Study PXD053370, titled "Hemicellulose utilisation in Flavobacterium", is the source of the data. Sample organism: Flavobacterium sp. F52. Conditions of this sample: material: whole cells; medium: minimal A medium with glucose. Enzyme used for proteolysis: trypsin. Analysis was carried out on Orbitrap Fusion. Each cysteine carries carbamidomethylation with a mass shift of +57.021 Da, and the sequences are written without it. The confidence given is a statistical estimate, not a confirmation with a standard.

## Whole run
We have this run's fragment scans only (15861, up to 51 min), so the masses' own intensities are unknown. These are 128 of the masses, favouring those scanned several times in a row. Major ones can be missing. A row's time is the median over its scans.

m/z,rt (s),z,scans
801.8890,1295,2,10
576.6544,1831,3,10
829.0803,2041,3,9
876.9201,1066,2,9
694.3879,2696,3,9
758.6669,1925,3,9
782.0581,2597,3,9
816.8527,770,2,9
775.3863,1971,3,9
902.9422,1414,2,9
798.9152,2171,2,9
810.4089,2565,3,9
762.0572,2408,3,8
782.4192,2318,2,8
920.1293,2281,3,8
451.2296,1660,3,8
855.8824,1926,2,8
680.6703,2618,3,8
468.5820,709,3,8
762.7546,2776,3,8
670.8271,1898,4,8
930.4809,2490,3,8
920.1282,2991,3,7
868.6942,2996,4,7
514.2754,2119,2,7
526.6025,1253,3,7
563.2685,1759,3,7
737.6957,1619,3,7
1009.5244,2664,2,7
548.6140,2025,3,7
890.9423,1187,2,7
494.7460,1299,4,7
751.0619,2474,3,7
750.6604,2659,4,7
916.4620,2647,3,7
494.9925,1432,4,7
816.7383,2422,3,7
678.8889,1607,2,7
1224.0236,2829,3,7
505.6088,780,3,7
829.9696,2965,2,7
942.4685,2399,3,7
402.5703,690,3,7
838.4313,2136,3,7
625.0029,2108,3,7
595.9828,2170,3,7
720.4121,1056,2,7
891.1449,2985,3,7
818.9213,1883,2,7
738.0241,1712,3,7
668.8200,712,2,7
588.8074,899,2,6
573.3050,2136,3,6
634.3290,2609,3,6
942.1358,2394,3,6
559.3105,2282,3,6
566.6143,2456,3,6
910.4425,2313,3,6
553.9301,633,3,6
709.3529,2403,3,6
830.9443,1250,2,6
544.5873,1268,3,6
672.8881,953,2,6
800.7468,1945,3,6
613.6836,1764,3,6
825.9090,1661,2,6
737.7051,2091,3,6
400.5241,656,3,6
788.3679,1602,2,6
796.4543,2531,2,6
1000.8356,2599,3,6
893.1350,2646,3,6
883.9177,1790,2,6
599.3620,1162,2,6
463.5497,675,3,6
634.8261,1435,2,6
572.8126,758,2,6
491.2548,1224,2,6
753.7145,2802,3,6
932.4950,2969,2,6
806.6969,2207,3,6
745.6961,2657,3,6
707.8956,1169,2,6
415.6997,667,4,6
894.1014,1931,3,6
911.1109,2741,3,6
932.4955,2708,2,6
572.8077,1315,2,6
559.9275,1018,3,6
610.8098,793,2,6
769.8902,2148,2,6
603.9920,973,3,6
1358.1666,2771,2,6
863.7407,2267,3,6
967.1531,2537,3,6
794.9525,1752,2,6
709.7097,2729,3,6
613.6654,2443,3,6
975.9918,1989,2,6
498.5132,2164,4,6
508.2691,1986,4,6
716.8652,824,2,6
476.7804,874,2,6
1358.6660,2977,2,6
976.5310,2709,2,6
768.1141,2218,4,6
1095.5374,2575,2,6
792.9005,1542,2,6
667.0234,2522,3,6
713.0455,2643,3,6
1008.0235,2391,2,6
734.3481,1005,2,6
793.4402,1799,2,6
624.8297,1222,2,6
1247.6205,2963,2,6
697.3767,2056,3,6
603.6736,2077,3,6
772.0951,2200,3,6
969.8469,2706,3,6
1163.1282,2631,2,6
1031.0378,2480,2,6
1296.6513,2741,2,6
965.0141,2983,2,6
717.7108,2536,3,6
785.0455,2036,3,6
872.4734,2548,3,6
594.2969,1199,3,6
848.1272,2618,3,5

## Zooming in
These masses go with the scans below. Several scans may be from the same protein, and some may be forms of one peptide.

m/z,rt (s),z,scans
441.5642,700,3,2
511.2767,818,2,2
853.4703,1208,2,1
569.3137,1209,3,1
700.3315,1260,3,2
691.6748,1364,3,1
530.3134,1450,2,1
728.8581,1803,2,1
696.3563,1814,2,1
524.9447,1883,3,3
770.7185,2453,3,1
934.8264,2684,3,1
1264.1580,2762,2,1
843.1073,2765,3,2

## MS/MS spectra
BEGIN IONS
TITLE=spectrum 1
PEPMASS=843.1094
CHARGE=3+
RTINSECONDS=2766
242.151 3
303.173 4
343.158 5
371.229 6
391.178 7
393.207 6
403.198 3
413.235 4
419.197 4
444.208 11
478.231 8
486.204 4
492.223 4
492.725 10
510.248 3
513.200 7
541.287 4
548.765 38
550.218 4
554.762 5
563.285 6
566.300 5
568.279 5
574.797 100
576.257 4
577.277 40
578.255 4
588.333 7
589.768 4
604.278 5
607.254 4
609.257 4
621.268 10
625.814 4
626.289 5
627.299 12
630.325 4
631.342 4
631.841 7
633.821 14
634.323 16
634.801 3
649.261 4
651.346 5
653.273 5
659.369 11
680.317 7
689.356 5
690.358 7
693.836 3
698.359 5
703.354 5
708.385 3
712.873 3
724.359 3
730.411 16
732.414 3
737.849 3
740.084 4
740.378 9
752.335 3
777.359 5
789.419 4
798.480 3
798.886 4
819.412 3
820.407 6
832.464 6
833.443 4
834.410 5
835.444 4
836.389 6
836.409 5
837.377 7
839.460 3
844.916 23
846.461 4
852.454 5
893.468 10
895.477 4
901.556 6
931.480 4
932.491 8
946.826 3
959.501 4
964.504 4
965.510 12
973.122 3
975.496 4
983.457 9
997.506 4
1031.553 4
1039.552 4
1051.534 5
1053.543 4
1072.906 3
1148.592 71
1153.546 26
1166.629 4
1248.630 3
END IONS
Call: TPTSSFTNFLGLIPSAYAAGLDGVK - 0.90
Protein: AsmA family protein (NU08_4071, A0A444VTI3, Flavobacterium anhuiense)
Fragment annotation: 343.16 internal GLDG, 574.80 y12^2, 588.33 y6, 631.34 y13^2, 659.37 y7, 730.41 y8, 846.46 y17^2, 893.47 y9, 964.50 y10, 983.46 b9, 1051.53 y11, 1148.59 y12, 1153.55 b11, 1248.63 b12-18
Probable second peptide in the scan: FGWFDVIDDIEVTK [z=2] - 391.18 b3, 653.27 b5, 752.34 b6, 932.49 y8, 1031.55 y9

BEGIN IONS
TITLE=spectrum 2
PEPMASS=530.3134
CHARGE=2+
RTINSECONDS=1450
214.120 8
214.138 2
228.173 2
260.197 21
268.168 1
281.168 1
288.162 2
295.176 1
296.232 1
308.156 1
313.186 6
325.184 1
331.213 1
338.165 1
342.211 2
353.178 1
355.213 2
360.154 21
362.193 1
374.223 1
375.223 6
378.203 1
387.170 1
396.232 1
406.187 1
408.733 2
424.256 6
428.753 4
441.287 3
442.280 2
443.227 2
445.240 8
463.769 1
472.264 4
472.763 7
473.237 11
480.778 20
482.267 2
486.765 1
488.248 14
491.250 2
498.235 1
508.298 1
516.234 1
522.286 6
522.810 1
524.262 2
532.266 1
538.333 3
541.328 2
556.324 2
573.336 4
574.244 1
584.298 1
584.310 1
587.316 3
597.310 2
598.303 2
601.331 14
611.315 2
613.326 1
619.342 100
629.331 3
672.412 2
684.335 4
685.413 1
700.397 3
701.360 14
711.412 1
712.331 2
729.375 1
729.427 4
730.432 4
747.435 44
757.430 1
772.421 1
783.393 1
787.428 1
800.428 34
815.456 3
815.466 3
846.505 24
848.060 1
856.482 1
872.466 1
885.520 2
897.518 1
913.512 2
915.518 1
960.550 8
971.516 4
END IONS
Call: VNVKPFDIK - 0.99
Protein: AsmA family protein (NU08_4071, A0A444VTI3, Flavobacterium anhuiense)
Fragment annotation: 214.12 b2, 260.20 y2, 295.18 b3-18, 313.19 b3, 342.21 internal NVK, 360.15 internal PFD, 374.22 y6^2, 375.22 y3, 424.26 b4-17, 441.29 b4, 472.26 y8-17^2, 473.24 internal PFDI, 480.78 y8^2, 488.25 internal KPFD, 522.29 y4, 538.33 b5, 601.33 y5-18, 619.34 y5, 729.43 y6-18, 747.44 y6, 783.39 b7-17, 800.43 b7, 846.51 y7, 885.52 a8, 913.51 b8, 960.55 y8

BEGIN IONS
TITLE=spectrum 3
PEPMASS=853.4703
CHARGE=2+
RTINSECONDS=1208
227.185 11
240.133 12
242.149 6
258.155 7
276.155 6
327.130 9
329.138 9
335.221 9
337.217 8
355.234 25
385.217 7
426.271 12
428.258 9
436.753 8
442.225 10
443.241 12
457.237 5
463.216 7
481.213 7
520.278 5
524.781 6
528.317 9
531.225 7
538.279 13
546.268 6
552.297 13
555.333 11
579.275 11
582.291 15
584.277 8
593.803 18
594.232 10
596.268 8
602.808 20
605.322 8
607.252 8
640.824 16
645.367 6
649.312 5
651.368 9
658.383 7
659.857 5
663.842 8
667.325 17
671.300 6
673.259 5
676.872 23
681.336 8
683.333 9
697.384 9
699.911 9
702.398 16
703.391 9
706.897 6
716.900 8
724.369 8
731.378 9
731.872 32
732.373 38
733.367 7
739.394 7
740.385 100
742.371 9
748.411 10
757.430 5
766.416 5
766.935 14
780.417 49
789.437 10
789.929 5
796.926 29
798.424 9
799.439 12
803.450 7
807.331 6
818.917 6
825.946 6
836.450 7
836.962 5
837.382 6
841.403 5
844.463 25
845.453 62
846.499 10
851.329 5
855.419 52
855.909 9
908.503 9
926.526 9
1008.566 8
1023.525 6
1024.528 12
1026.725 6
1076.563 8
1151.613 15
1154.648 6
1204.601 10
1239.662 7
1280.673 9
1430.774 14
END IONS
Call: LIQAEKDKVEYLEK - 0.50; else LLQAEKDKVEYLEK - 0.50
The sequence fits with Ile and with Leu.
Protein: a variant or close relative of XRE family transcriptional regulator (NU08_3868, A0A444VUP4, Flavobacterium anhuiense)
Fragment annotation under the best match: 276.16 y2, 337.22 b3-18, 355.23 b3, 426.27 b4, 442.23 internal IQAE, 457.24 internal QAEK, 520.28 internal KVEY, 538.28 b5-17, 552.30 y4, 681.34 y5, 706.90 b12-18^2, 731.38 y12-18^2, 731.87 y12-17^2, 732.37 y12-17^2 iso1, 740.39 y12^2, 780.42 y6, 796.93 y13^2, 798.42 b7, 844.46 parent-18^2, 908.50 y7, 926.53 b8, 1008.57 b9-17, 1023.53 y8, 1151.61 y9, 1154.65 b10, 1280.67 y10, 1430.77 b12

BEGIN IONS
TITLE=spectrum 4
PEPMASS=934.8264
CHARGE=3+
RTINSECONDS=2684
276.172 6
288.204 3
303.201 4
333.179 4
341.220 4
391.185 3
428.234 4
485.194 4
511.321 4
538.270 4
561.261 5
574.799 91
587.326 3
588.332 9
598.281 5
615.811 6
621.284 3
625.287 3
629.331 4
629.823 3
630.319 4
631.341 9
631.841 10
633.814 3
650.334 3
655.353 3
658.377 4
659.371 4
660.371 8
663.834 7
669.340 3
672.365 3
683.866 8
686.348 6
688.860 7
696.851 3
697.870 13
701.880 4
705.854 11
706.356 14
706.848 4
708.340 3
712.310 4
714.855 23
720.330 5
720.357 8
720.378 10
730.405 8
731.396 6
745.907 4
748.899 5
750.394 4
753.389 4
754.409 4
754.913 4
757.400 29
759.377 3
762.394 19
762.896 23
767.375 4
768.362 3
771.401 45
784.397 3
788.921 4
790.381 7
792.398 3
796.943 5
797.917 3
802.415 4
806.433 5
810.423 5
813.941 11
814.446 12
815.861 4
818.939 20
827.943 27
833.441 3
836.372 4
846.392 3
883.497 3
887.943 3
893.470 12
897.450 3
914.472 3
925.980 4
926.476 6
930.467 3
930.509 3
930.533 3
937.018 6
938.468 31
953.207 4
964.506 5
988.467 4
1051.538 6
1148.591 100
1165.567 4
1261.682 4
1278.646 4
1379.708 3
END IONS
Against scan 1, this peptide measures about 275.15 Da heavier. Shared peaks include that scan's y7, y8, y9, y10, y11, y12, y12^2 and y13^2.
Call: FKTPTSSFTNFLGLIPSAYAAGLDGVK - 0.90
Protein: AsmA family protein (NU08_4071, A0A444VTI3, Flavobacterium anhuiense)
Fragment annotation: 276.17 b2, 303.20 y3, 561.26 internal PSAYAA, 574.80 y12^2, 588.33 y6, 621.28 internal PTSSFT, 631.34 y13^2, 631.84 y13^2 iso1, 659.37 y7, 686.35 b12^2, 705.85 b13-18^2, 706.36 b13-18^2 iso1, 714.86 b13^2, 730.41 y8, 762.39 b14-18^2, 762.90 b14-18^2 iso1, 771.40 b14^2, 818.94 b15-18^2, 827.94 b15^2, 893.47 y9, 964.51 y10, 1051.54 y11, 1148.59 y12, 1261.68 y13

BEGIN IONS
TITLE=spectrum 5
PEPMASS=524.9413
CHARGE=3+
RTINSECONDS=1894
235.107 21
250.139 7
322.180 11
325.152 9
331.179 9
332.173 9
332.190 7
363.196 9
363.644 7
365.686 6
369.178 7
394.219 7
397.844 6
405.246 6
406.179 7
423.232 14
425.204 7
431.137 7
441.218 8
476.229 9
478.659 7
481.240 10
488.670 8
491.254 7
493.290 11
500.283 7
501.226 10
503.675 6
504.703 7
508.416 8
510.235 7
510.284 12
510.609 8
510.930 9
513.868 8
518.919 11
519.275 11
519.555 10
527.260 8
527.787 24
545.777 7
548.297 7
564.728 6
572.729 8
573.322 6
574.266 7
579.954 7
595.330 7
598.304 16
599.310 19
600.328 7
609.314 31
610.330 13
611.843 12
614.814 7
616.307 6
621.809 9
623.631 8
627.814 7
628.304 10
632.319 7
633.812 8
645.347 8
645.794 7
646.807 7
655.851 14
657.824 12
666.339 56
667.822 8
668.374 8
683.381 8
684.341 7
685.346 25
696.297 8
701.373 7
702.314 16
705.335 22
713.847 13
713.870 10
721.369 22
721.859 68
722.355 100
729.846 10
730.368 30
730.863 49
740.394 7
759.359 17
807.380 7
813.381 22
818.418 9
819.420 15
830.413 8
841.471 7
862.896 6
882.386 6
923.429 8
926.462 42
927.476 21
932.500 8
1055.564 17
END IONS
Call: IQNYKIENFTFR - 0.99
Protein: AsmA family protein (NU08_4071, A0A444VTI3, Flavobacterium anhuiense)
Fragment annotation: 322.18 y2, 405.25 internal YKI, 423.23 y3, 510.24 internal NFTF, 519.28 parent-17^3, 527.79 y8^2, 609.31 y9^2, 657.82 y10-17^2, 666.34 y10^2, 684.34 y5, 721.37 y11-18^2, 721.86 y11-17^2, 722.36 y11-17^2 iso1, 730.37 y11^2, 813.38 y6, 926.46 y7

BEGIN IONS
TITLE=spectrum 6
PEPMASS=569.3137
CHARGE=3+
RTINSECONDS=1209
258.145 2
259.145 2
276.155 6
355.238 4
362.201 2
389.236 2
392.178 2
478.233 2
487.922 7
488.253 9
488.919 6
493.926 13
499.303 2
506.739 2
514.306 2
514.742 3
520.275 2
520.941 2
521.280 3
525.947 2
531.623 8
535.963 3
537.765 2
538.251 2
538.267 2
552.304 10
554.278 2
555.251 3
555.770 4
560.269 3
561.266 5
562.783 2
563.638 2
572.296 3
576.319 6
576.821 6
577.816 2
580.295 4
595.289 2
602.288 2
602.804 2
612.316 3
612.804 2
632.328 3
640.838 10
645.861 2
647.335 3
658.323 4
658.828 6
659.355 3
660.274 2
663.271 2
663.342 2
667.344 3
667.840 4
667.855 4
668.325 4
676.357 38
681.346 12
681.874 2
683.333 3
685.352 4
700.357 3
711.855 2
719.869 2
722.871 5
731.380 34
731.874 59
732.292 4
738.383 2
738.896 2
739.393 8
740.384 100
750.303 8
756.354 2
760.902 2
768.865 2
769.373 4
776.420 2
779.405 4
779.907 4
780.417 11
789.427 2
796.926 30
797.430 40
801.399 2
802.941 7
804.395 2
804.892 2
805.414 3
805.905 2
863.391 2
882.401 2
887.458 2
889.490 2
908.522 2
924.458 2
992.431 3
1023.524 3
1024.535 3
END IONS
Call: LIQAEKDKVEYLEK - 0.50; else LLQAEKDKVEYLEK - 0.50
The sequence fits with Ile and with Leu.
Protein: a variant or close relative of XRE family transcriptional regulator (NU08_3868, A0A444VUP4, Flavobacterium anhuiense)
Fragment annotation under the best match: 258.15 y2-18, 276.16 y2, 355.24 b3, 389.24 y3, 493.93 y12^3, 520.28 internal KVEY, 531.62 y13^3, 552.30 y4, 563.64 parent-17^3, 576.32 y9^2, 576.82 y9^2 iso1, 577.82 b10^2, 632.33 y10-17^2, 640.84 y10^2, 659.36 b11^2, 663.34 y5-18, 667.34 y11-18^2, 667.84 y11-17^2, 676.36 y11^2, 681.35 y5, 731.38 y12-18^2, 731.87 y12-17^2, 740.38 y12^2, 780.42 y6, 796.93 y13^2, 797.43 y13^2 iso1, 908.52 y7, 1023.52 y8, 1024.54 y8 iso1

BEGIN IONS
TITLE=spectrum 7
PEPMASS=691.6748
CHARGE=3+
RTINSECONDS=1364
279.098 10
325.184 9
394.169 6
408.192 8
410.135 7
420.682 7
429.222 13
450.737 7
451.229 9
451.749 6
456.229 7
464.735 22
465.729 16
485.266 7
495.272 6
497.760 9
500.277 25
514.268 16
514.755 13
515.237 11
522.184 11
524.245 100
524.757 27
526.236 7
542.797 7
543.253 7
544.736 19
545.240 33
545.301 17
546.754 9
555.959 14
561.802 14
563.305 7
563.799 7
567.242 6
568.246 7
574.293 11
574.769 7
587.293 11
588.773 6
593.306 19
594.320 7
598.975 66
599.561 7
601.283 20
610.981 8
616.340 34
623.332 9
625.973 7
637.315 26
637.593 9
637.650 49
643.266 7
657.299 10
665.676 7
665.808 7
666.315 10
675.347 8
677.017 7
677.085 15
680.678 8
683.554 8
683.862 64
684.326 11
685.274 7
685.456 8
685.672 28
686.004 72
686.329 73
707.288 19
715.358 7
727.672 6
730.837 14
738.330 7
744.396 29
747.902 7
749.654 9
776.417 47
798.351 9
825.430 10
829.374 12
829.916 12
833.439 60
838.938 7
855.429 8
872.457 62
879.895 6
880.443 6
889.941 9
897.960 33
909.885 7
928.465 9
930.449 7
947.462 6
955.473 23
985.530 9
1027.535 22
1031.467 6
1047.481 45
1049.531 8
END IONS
Call: YDENGKPFHIQQAEQIR - 0.99
Protein: Alkanal monooxygenase alpha chain (luxA_1, A0A1G5G9Y7, Flavobacterium anhuiense)
Fragment annotation: 279.10 b2, 394.17 b7-17^2, 495.27 internal PFHI, 522.18 b4, 544.74 b9^2, 545.30 y4, 555.96 y14^3, 561.80 y9^2, 598.98 y15^3, 601.28 b10^2, 616.34 y5, 637.32 y16^3, 637.65 y16^3 iso1, 675.35 y11-17^2, 683.86 y11^2, 685.67 parent-18^3, 686.00 parent-17^3, 707.29 b6, 744.40 y6, 747.90 y12^2, 776.42 y13^2, 829.37 b14^2, 833.44 y14^2, 855.43 y7-17, 872.46 y7, 897.96 y15^2, 955.47 y16^2, 985.53 y8
Probable second peptide in the scan: ITKDDAVNAVPSMGTPTGGSR [z=3] - 574.29 y6, 928.47 b9, 1027.54 b10, 1047.48 y11

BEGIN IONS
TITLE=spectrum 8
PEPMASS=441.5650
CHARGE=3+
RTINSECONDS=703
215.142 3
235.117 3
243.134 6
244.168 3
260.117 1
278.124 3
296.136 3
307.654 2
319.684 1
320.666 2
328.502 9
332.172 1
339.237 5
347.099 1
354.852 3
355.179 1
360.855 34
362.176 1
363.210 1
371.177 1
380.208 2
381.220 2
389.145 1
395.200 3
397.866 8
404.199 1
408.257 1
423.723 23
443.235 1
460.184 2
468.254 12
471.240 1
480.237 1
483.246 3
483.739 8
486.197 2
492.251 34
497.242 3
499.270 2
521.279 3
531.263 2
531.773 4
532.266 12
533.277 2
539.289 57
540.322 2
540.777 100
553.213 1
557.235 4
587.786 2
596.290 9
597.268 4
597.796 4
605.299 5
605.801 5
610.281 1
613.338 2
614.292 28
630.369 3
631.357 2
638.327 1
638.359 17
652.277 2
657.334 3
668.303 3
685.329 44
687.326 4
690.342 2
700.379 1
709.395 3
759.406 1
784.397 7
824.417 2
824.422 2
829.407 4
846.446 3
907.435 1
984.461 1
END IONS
Call: IEPHSEGLRER - 0.99
Protein: Alkanal monooxygenase alpha chain (luxA_1, A0A1G5G9Y7, Flavobacterium anhuiense)
Fragment annotation: 235.12 internal PH, 243.13 b2, 328.50 y8^3, 360.86 y9^3, 380.21 y6^2, 423.72 y7^2, 443.24 y3-17, 483.25 y8-18^2, 483.74 y8-17^2, 492.25 y8^2, 531.77 y9-18^2, 532.27 y9-17^2, 540.78 y9^2, 596.29 y10-18^2, 605.30 y10^2, 605.80 y10^2 iso1, 613.34 y5-17, 630.37 y5, 759.41 y6, 829.41 y7-17, 846.45 y7

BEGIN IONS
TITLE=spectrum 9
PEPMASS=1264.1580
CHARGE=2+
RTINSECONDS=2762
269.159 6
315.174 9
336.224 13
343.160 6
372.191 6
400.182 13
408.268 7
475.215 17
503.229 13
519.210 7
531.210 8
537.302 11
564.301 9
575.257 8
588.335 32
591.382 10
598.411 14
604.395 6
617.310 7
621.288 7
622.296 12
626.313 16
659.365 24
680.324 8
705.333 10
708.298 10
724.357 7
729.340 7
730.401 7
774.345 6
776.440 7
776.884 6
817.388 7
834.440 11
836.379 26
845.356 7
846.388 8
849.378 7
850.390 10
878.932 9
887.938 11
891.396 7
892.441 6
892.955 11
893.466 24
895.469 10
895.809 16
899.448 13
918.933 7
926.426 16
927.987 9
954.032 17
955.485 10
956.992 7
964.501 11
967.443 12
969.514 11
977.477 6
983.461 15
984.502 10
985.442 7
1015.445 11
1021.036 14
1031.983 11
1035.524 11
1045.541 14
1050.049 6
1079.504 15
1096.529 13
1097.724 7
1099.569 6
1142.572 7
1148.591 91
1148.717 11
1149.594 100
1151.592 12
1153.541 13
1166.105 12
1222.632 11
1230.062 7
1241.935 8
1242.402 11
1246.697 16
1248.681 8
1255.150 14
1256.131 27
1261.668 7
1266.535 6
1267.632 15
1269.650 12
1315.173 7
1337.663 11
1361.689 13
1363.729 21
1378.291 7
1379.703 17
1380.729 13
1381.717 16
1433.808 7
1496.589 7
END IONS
Same neutral mass as scan 1, at another charge and at about the same time. Recurring here: that scan's b9, b11, y6, y7, y8, y9, y10 and y12.
Call: TPTSSFTNFLGLIPSAYAAGLDGVK - 0.98
Protein: AsmA family protein (NU08_4071, A0A444VTI3, Flavobacterium anhuiense)
Fragment annotation: 343.16 internal GLDG, 588.34 y6, 621.29 b6, 659.37 y7, 730.40 y8, 836.38 b8, 893.47 y9, 954.03 y19^2, 964.50 y10, 983.46 b9, 1079.50 b10-17, 1096.53 b10, 1148.59 y12, 1149.59 y12 iso1, 1153.54 b11, 1255.15 parent-18^2, 1261.67 y13, 1361.69 b13-18, 1379.70 b13

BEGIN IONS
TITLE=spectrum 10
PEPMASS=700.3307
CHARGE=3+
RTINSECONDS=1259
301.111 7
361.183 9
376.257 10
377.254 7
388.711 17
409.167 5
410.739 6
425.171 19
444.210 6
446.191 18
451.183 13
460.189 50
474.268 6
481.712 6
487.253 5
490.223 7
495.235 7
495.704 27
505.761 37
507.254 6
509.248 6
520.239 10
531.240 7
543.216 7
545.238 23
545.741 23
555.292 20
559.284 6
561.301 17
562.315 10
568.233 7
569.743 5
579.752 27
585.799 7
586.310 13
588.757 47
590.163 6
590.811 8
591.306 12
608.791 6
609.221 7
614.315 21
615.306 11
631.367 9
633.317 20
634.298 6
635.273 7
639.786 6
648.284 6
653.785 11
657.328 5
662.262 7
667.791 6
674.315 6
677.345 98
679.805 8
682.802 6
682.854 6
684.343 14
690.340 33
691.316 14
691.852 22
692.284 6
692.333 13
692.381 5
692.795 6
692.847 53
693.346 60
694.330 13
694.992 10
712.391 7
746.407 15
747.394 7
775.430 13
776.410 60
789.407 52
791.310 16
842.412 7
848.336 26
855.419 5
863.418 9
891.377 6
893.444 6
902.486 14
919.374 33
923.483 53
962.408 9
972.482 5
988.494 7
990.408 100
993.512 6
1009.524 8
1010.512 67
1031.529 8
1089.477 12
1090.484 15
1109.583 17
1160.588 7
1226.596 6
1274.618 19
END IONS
Call: none found

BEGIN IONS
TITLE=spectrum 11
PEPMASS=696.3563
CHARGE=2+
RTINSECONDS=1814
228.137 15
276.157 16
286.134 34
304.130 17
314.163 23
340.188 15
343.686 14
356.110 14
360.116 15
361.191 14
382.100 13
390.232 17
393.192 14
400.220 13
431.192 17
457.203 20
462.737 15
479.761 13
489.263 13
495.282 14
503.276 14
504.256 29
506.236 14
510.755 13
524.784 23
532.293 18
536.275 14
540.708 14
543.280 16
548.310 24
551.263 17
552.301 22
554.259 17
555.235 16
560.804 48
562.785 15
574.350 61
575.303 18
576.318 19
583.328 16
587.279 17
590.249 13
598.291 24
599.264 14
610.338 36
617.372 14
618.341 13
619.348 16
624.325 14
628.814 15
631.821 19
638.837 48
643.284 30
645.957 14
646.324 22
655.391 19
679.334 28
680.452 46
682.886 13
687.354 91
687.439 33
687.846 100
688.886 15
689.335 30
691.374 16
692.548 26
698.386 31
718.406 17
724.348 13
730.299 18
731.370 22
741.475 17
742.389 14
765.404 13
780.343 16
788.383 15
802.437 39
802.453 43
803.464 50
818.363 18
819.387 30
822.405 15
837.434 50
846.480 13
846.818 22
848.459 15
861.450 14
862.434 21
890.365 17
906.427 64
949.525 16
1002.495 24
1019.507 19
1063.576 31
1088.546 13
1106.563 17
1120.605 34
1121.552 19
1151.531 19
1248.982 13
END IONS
Call: DGVGNFDIALKDK - 0.99
Protein: AsmA family protein (NU08_4071, A0A444VTI3, Flavobacterium anhuiense)
Fragment annotation: 390.23 y3, 532.29 y9^2, 552.30 y10-17^2, 560.80 y10^2, 574.35 y5, 590.25 b6, 610.34 y11^2, 638.84 y12^2, 687.35 parent-18^2, 687.44 y6, 687.85 parent-17^2, 802.45 y7, 818.36 b8, 949.53 y8, 1002.50 b10, 1063.58 y9, 1120.61 y10

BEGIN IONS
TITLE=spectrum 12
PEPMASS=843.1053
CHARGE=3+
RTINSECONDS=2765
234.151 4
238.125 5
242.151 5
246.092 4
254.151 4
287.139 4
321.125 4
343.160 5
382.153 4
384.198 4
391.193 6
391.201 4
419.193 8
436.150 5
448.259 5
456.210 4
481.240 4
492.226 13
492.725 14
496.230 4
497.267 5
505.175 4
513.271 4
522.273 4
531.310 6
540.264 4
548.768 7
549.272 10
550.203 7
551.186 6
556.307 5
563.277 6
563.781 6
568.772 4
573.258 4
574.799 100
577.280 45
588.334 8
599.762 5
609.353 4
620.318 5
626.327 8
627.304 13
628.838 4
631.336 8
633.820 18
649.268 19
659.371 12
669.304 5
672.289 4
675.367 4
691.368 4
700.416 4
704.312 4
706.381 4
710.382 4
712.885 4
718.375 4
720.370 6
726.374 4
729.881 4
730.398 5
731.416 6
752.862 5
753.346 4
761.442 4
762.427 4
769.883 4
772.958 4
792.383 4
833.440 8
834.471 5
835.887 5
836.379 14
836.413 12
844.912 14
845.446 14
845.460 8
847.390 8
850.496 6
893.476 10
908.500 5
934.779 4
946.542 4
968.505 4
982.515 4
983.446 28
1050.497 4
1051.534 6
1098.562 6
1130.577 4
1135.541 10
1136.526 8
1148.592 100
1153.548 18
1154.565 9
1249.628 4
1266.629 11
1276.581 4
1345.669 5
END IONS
The same neutral mass as scan 9, at another charge and at about the same time. Recurring here: that scan's b8, b9, b11, y6, y7, y8, y9 and y12.
Call: TPTSSFTNFLGLIPSAYAAGLDGVK - 0.90
Protein: AsmA family protein (NU08_4071, A0A444VTI3, Flavobacterium anhuiense)
Fragment annotation: 242.15 internal AGL, 343.16 internal GLDG, 419.19 internal PSAY, 456.21 b5-18, 531.31 y5, 574.80 y12^2, 588.33 y6, 631.34 y13^2, 659.37 y7, 704.31 b7-18, 730.40 y8, 836.38 b8, 893.48 y9, 983.45 b9, 1051.53 y11, 1130.58 y12-18, 1135.54 b11-18, 1136.53 b11-17, 1148.59 y12, 1153.55 b11, 1249.63 b12-17, 1266.63 b12

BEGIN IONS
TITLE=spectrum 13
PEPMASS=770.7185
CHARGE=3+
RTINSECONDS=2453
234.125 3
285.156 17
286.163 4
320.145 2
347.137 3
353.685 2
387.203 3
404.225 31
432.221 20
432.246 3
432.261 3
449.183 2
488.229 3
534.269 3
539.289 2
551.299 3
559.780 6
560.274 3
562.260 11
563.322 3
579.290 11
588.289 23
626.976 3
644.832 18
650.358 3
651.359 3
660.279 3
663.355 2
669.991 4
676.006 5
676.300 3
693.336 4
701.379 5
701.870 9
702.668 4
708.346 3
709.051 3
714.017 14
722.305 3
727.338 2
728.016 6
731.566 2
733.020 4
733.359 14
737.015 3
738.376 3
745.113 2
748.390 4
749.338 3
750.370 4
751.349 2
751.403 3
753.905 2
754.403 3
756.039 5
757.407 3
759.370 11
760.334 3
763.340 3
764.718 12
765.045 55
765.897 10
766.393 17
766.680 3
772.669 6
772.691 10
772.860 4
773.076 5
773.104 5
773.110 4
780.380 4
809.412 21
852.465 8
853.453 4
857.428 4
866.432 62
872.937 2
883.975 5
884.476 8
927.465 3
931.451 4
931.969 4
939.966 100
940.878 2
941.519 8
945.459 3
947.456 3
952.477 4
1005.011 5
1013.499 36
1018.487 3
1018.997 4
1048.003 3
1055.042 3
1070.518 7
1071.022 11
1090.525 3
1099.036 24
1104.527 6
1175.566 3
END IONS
Call: LGNFFNSEIIGHETTSAFGIR - 0.99
Protein: Phosphatidylglycerol--prolipoprotein diacylglyceryl transferase (lgt_1, A0AAC9GHW9, Flavobacterium anhuiense)
Fragment annotation: 285.16 b3, 404.23 a4, 432.22 b4, 551.30 a5, 559.78 y10^2, 562.26 b5-17, 563.32 y5, 579.29 b5, 588.29 y11^2, 644.83 y12^2, 650.36 y6, 676.01 y18^3, 676.30 b6-17, 693.34 b6, 701.38 y13^2, 714.02 y19^3, 733.02 y20^3, 751.40 y7, 763.34 b7-17, 764.72 parent-18^3, 765.05 parent-17^3, 765.90 y14^2, 766.39 y14^2 iso1, 780.38 b14^2, 809.41 y15^2, 852.47 y8, 857.43 y16-18^2, 866.43 y16^2, 931.45 y17-17^2, 939.97 y17^2, 1013.50 y18^2, 1070.52 y19^2, 1071.02 y19^2 iso1, 1090.53 y20-17^2, 1099.04 y20^2, 1175.57 y11

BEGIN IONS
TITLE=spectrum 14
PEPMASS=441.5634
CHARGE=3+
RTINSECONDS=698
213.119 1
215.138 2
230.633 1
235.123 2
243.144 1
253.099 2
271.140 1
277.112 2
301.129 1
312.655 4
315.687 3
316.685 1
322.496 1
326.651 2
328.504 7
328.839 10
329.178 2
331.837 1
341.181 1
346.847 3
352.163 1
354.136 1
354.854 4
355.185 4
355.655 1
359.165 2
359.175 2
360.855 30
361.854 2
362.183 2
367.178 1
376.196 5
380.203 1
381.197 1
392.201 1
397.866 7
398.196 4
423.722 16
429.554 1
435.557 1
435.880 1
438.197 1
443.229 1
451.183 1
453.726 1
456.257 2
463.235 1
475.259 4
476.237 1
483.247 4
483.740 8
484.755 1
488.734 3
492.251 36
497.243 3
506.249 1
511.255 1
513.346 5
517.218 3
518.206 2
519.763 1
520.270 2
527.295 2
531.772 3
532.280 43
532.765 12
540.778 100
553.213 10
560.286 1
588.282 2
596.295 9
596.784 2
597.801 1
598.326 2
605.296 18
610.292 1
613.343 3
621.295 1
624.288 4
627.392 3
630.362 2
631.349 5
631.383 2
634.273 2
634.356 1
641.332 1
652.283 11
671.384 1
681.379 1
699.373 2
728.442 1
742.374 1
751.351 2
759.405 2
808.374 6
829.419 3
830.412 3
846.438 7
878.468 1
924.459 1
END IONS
Same precursor as scan 8 and at about the same time. Recurring here: that scan's y6^2, y7, y7^2, y8^2, y8^3, y9^2, y9^3 and y10^2.
Call: IEPHSEGLRER - 0.99
Protein: Alkanal monooxygenase alpha chain (luxA_1, A0A1G5G9Y7, Flavobacterium anhuiense)
Fragment annotation: 215.14 a2, 230.63 y3^2, 315.69 y5^2, 328.50 y8^3, 354.14 internal HSE, 360.86 y9^3, 380.20 y6^2, 423.72 y7^2, 435.56 parent-18^3, 443.23 y3-17, 456.26 internal EGLR, 483.25 y8-18^2, 483.74 y8-17^2, 492.25 y8^2, 531.77 y9-18^2, 540.78 y9^2, 596.30 y10-18^2, 596.78 y10-17^2, 605.30 y10^2, 613.34 y5-17, 621.30 internal PHSEGL, 630.36 y5, 742.37 y6-17, 759.41 y6, 846.44 y7

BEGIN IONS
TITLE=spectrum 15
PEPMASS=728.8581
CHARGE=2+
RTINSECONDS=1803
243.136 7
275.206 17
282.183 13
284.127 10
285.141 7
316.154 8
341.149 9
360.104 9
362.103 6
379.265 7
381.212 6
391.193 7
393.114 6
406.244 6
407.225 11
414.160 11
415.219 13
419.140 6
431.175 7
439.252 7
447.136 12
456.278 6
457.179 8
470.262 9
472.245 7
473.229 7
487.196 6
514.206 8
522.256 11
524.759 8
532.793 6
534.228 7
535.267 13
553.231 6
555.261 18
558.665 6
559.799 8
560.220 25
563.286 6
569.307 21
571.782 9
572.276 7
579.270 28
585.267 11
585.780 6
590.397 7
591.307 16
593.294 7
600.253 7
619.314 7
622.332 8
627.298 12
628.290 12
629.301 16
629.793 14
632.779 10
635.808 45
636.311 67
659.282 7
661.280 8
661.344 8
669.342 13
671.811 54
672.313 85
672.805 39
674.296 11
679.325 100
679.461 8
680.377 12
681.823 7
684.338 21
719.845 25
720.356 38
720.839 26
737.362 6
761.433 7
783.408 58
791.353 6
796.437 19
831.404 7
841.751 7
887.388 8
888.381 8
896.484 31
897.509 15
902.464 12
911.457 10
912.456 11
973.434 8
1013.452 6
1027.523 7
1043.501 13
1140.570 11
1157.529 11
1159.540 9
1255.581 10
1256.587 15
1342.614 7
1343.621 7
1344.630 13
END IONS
Call: VSLDMDKINYMK - 0.99
Protein: AsmA family protein (NU08_4071, A0A444VTI3, Flavobacterium anhuiense)
Fragment annotation: 282.18 b3-18, 362.10 internal DMD, 415.22 b4, 555.26 y4, 579.27 y9^2, 627.30 y10-17^2, 635.81 y10^2, 636.31 y10^2 iso1, 661.28 b6, 679.33 y11^2, 719.85 parent-18^2, 720.36 parent-17^2, 796.44 y6, 902.46 b8, 911.46 y7, 912.46 y7 iso1, 1157.53 y9

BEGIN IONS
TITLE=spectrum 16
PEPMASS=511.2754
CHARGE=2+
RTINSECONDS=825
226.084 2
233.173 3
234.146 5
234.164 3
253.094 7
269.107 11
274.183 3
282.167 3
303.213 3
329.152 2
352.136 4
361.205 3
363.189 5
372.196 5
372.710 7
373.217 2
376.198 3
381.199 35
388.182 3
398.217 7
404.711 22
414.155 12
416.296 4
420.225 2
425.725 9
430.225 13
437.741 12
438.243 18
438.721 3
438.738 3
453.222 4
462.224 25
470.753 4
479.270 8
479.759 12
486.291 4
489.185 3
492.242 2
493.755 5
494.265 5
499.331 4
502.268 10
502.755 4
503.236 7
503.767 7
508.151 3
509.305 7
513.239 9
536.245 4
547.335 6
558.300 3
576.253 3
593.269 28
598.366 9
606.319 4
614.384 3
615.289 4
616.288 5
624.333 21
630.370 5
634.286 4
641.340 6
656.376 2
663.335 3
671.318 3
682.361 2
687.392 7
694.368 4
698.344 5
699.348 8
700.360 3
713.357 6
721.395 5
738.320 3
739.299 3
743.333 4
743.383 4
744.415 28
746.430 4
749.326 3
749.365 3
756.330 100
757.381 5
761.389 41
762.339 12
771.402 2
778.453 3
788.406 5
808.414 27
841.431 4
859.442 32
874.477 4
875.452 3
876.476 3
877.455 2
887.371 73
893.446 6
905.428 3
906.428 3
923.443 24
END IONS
Call: FLHDKFSK - 0.99
Protein: Phosphatidylglycerol--prolipoprotein diacylglyceryl transferase (lgt_1, A0AAC9GHW9, Flavobacterium anhuiense)
Fragment annotation: 234.15 y2, 372.20 y6-18^2, 381.20 y6^2, 398.22 b3, 437.74 y7^2, 502.27 parent-18^2, 502.76 parent-17^2, 509.31 y4, 513.24 b4, 606.32 y5-18, 624.33 y5, 641.34 b5, 743.38 y6-18, 761.39 y6, 788.41 b6, 874.48 y7, 875.45 b7
Probable second peptide in the scan: VDGGM[+15.9949]MLKR [z=2] - 303.21 y2, 416.30 y3, 547.34 y4, 694.37 y5, 808.41 y7, 923.44 y8

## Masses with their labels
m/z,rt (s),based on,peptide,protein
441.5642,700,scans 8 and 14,IEPHSEGLRER,Alkanal monooxygenase alpha chain (A0A1G5G9Y7)
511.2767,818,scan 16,FLHDKFSK,Phosphatidylglycerol--prolipoprotein diacylglyceryl transferase (A0AAC9GHW9)
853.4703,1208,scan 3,LIQAEKDKVEYLEK (I or L uncertain),a variant or close relative of XRE family transcriptional regulator (A0A444VUP4)
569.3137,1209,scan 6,LIQAEKDKVEYLEK (I or L uncertain),a variant or close relative of XRE family transcriptional regulator (A0A444VUP4)
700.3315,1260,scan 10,unlabelled,-
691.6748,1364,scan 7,YDENGKPFHIQQAEQIR,Alkanal monooxygenase alpha chain (A0A1G5G9Y7)
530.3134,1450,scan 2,VNVKPFDIK,AsmA family protein (A0A444VTI3)
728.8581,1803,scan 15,VSLDMDKINYMK,AsmA family protein (A0A444VTI3)
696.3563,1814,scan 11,DGVGNFDIALKDK,AsmA family protein (A0A444VTI3)
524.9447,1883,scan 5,IQNYKIENFTFR,AsmA family protein (A0A444VTI3)
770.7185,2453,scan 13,LGNFFNSEIIGHETTSAFGIR,Phosphatidylglycerol--prolipoprotein diacylglyceryl transferase (A0AAC9GHW9)
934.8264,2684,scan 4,FKTPTSSFTNFLGLIPSAYAAGLDGVK,AsmA family protein (A0A444VTI3)
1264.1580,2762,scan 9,TPTSSFTNFLGLIPSAYAAGLDGVK,AsmA family protein (A0A444VTI3)
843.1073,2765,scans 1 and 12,TPTSSFTNFLGLIPSAYAAGLDGVK,AsmA family protein (A0A444VTI3)

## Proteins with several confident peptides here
- Scans 1, 2, 4, 5, 9, 11, 12 and 15: 6 peptides of AsmA family protein (NU08_4071, A0A444VTI3, Flavobacterium anhuiense). These scans cover residues 125-137, 153-164, 202-213, 265-291 and 715-723 of its 867 residues.
- Scans 7, 8 and 14: 2 peptides of Alkanal monooxygenase alpha chain (luxA_1, A0A1G5G9Y7, Flavobacterium anhuiense). These scans cover residues 172-182 and 210-226 of its 340 residues.
- Scans 13 and 16: 2 peptides of Phosphatidylglycerol--prolipoprotein diacylglyceryl transferase (lgt_1, A0AAC9GHW9, Flavobacterium anhuiense). These scans cover residues 152-180 of its 310 residues.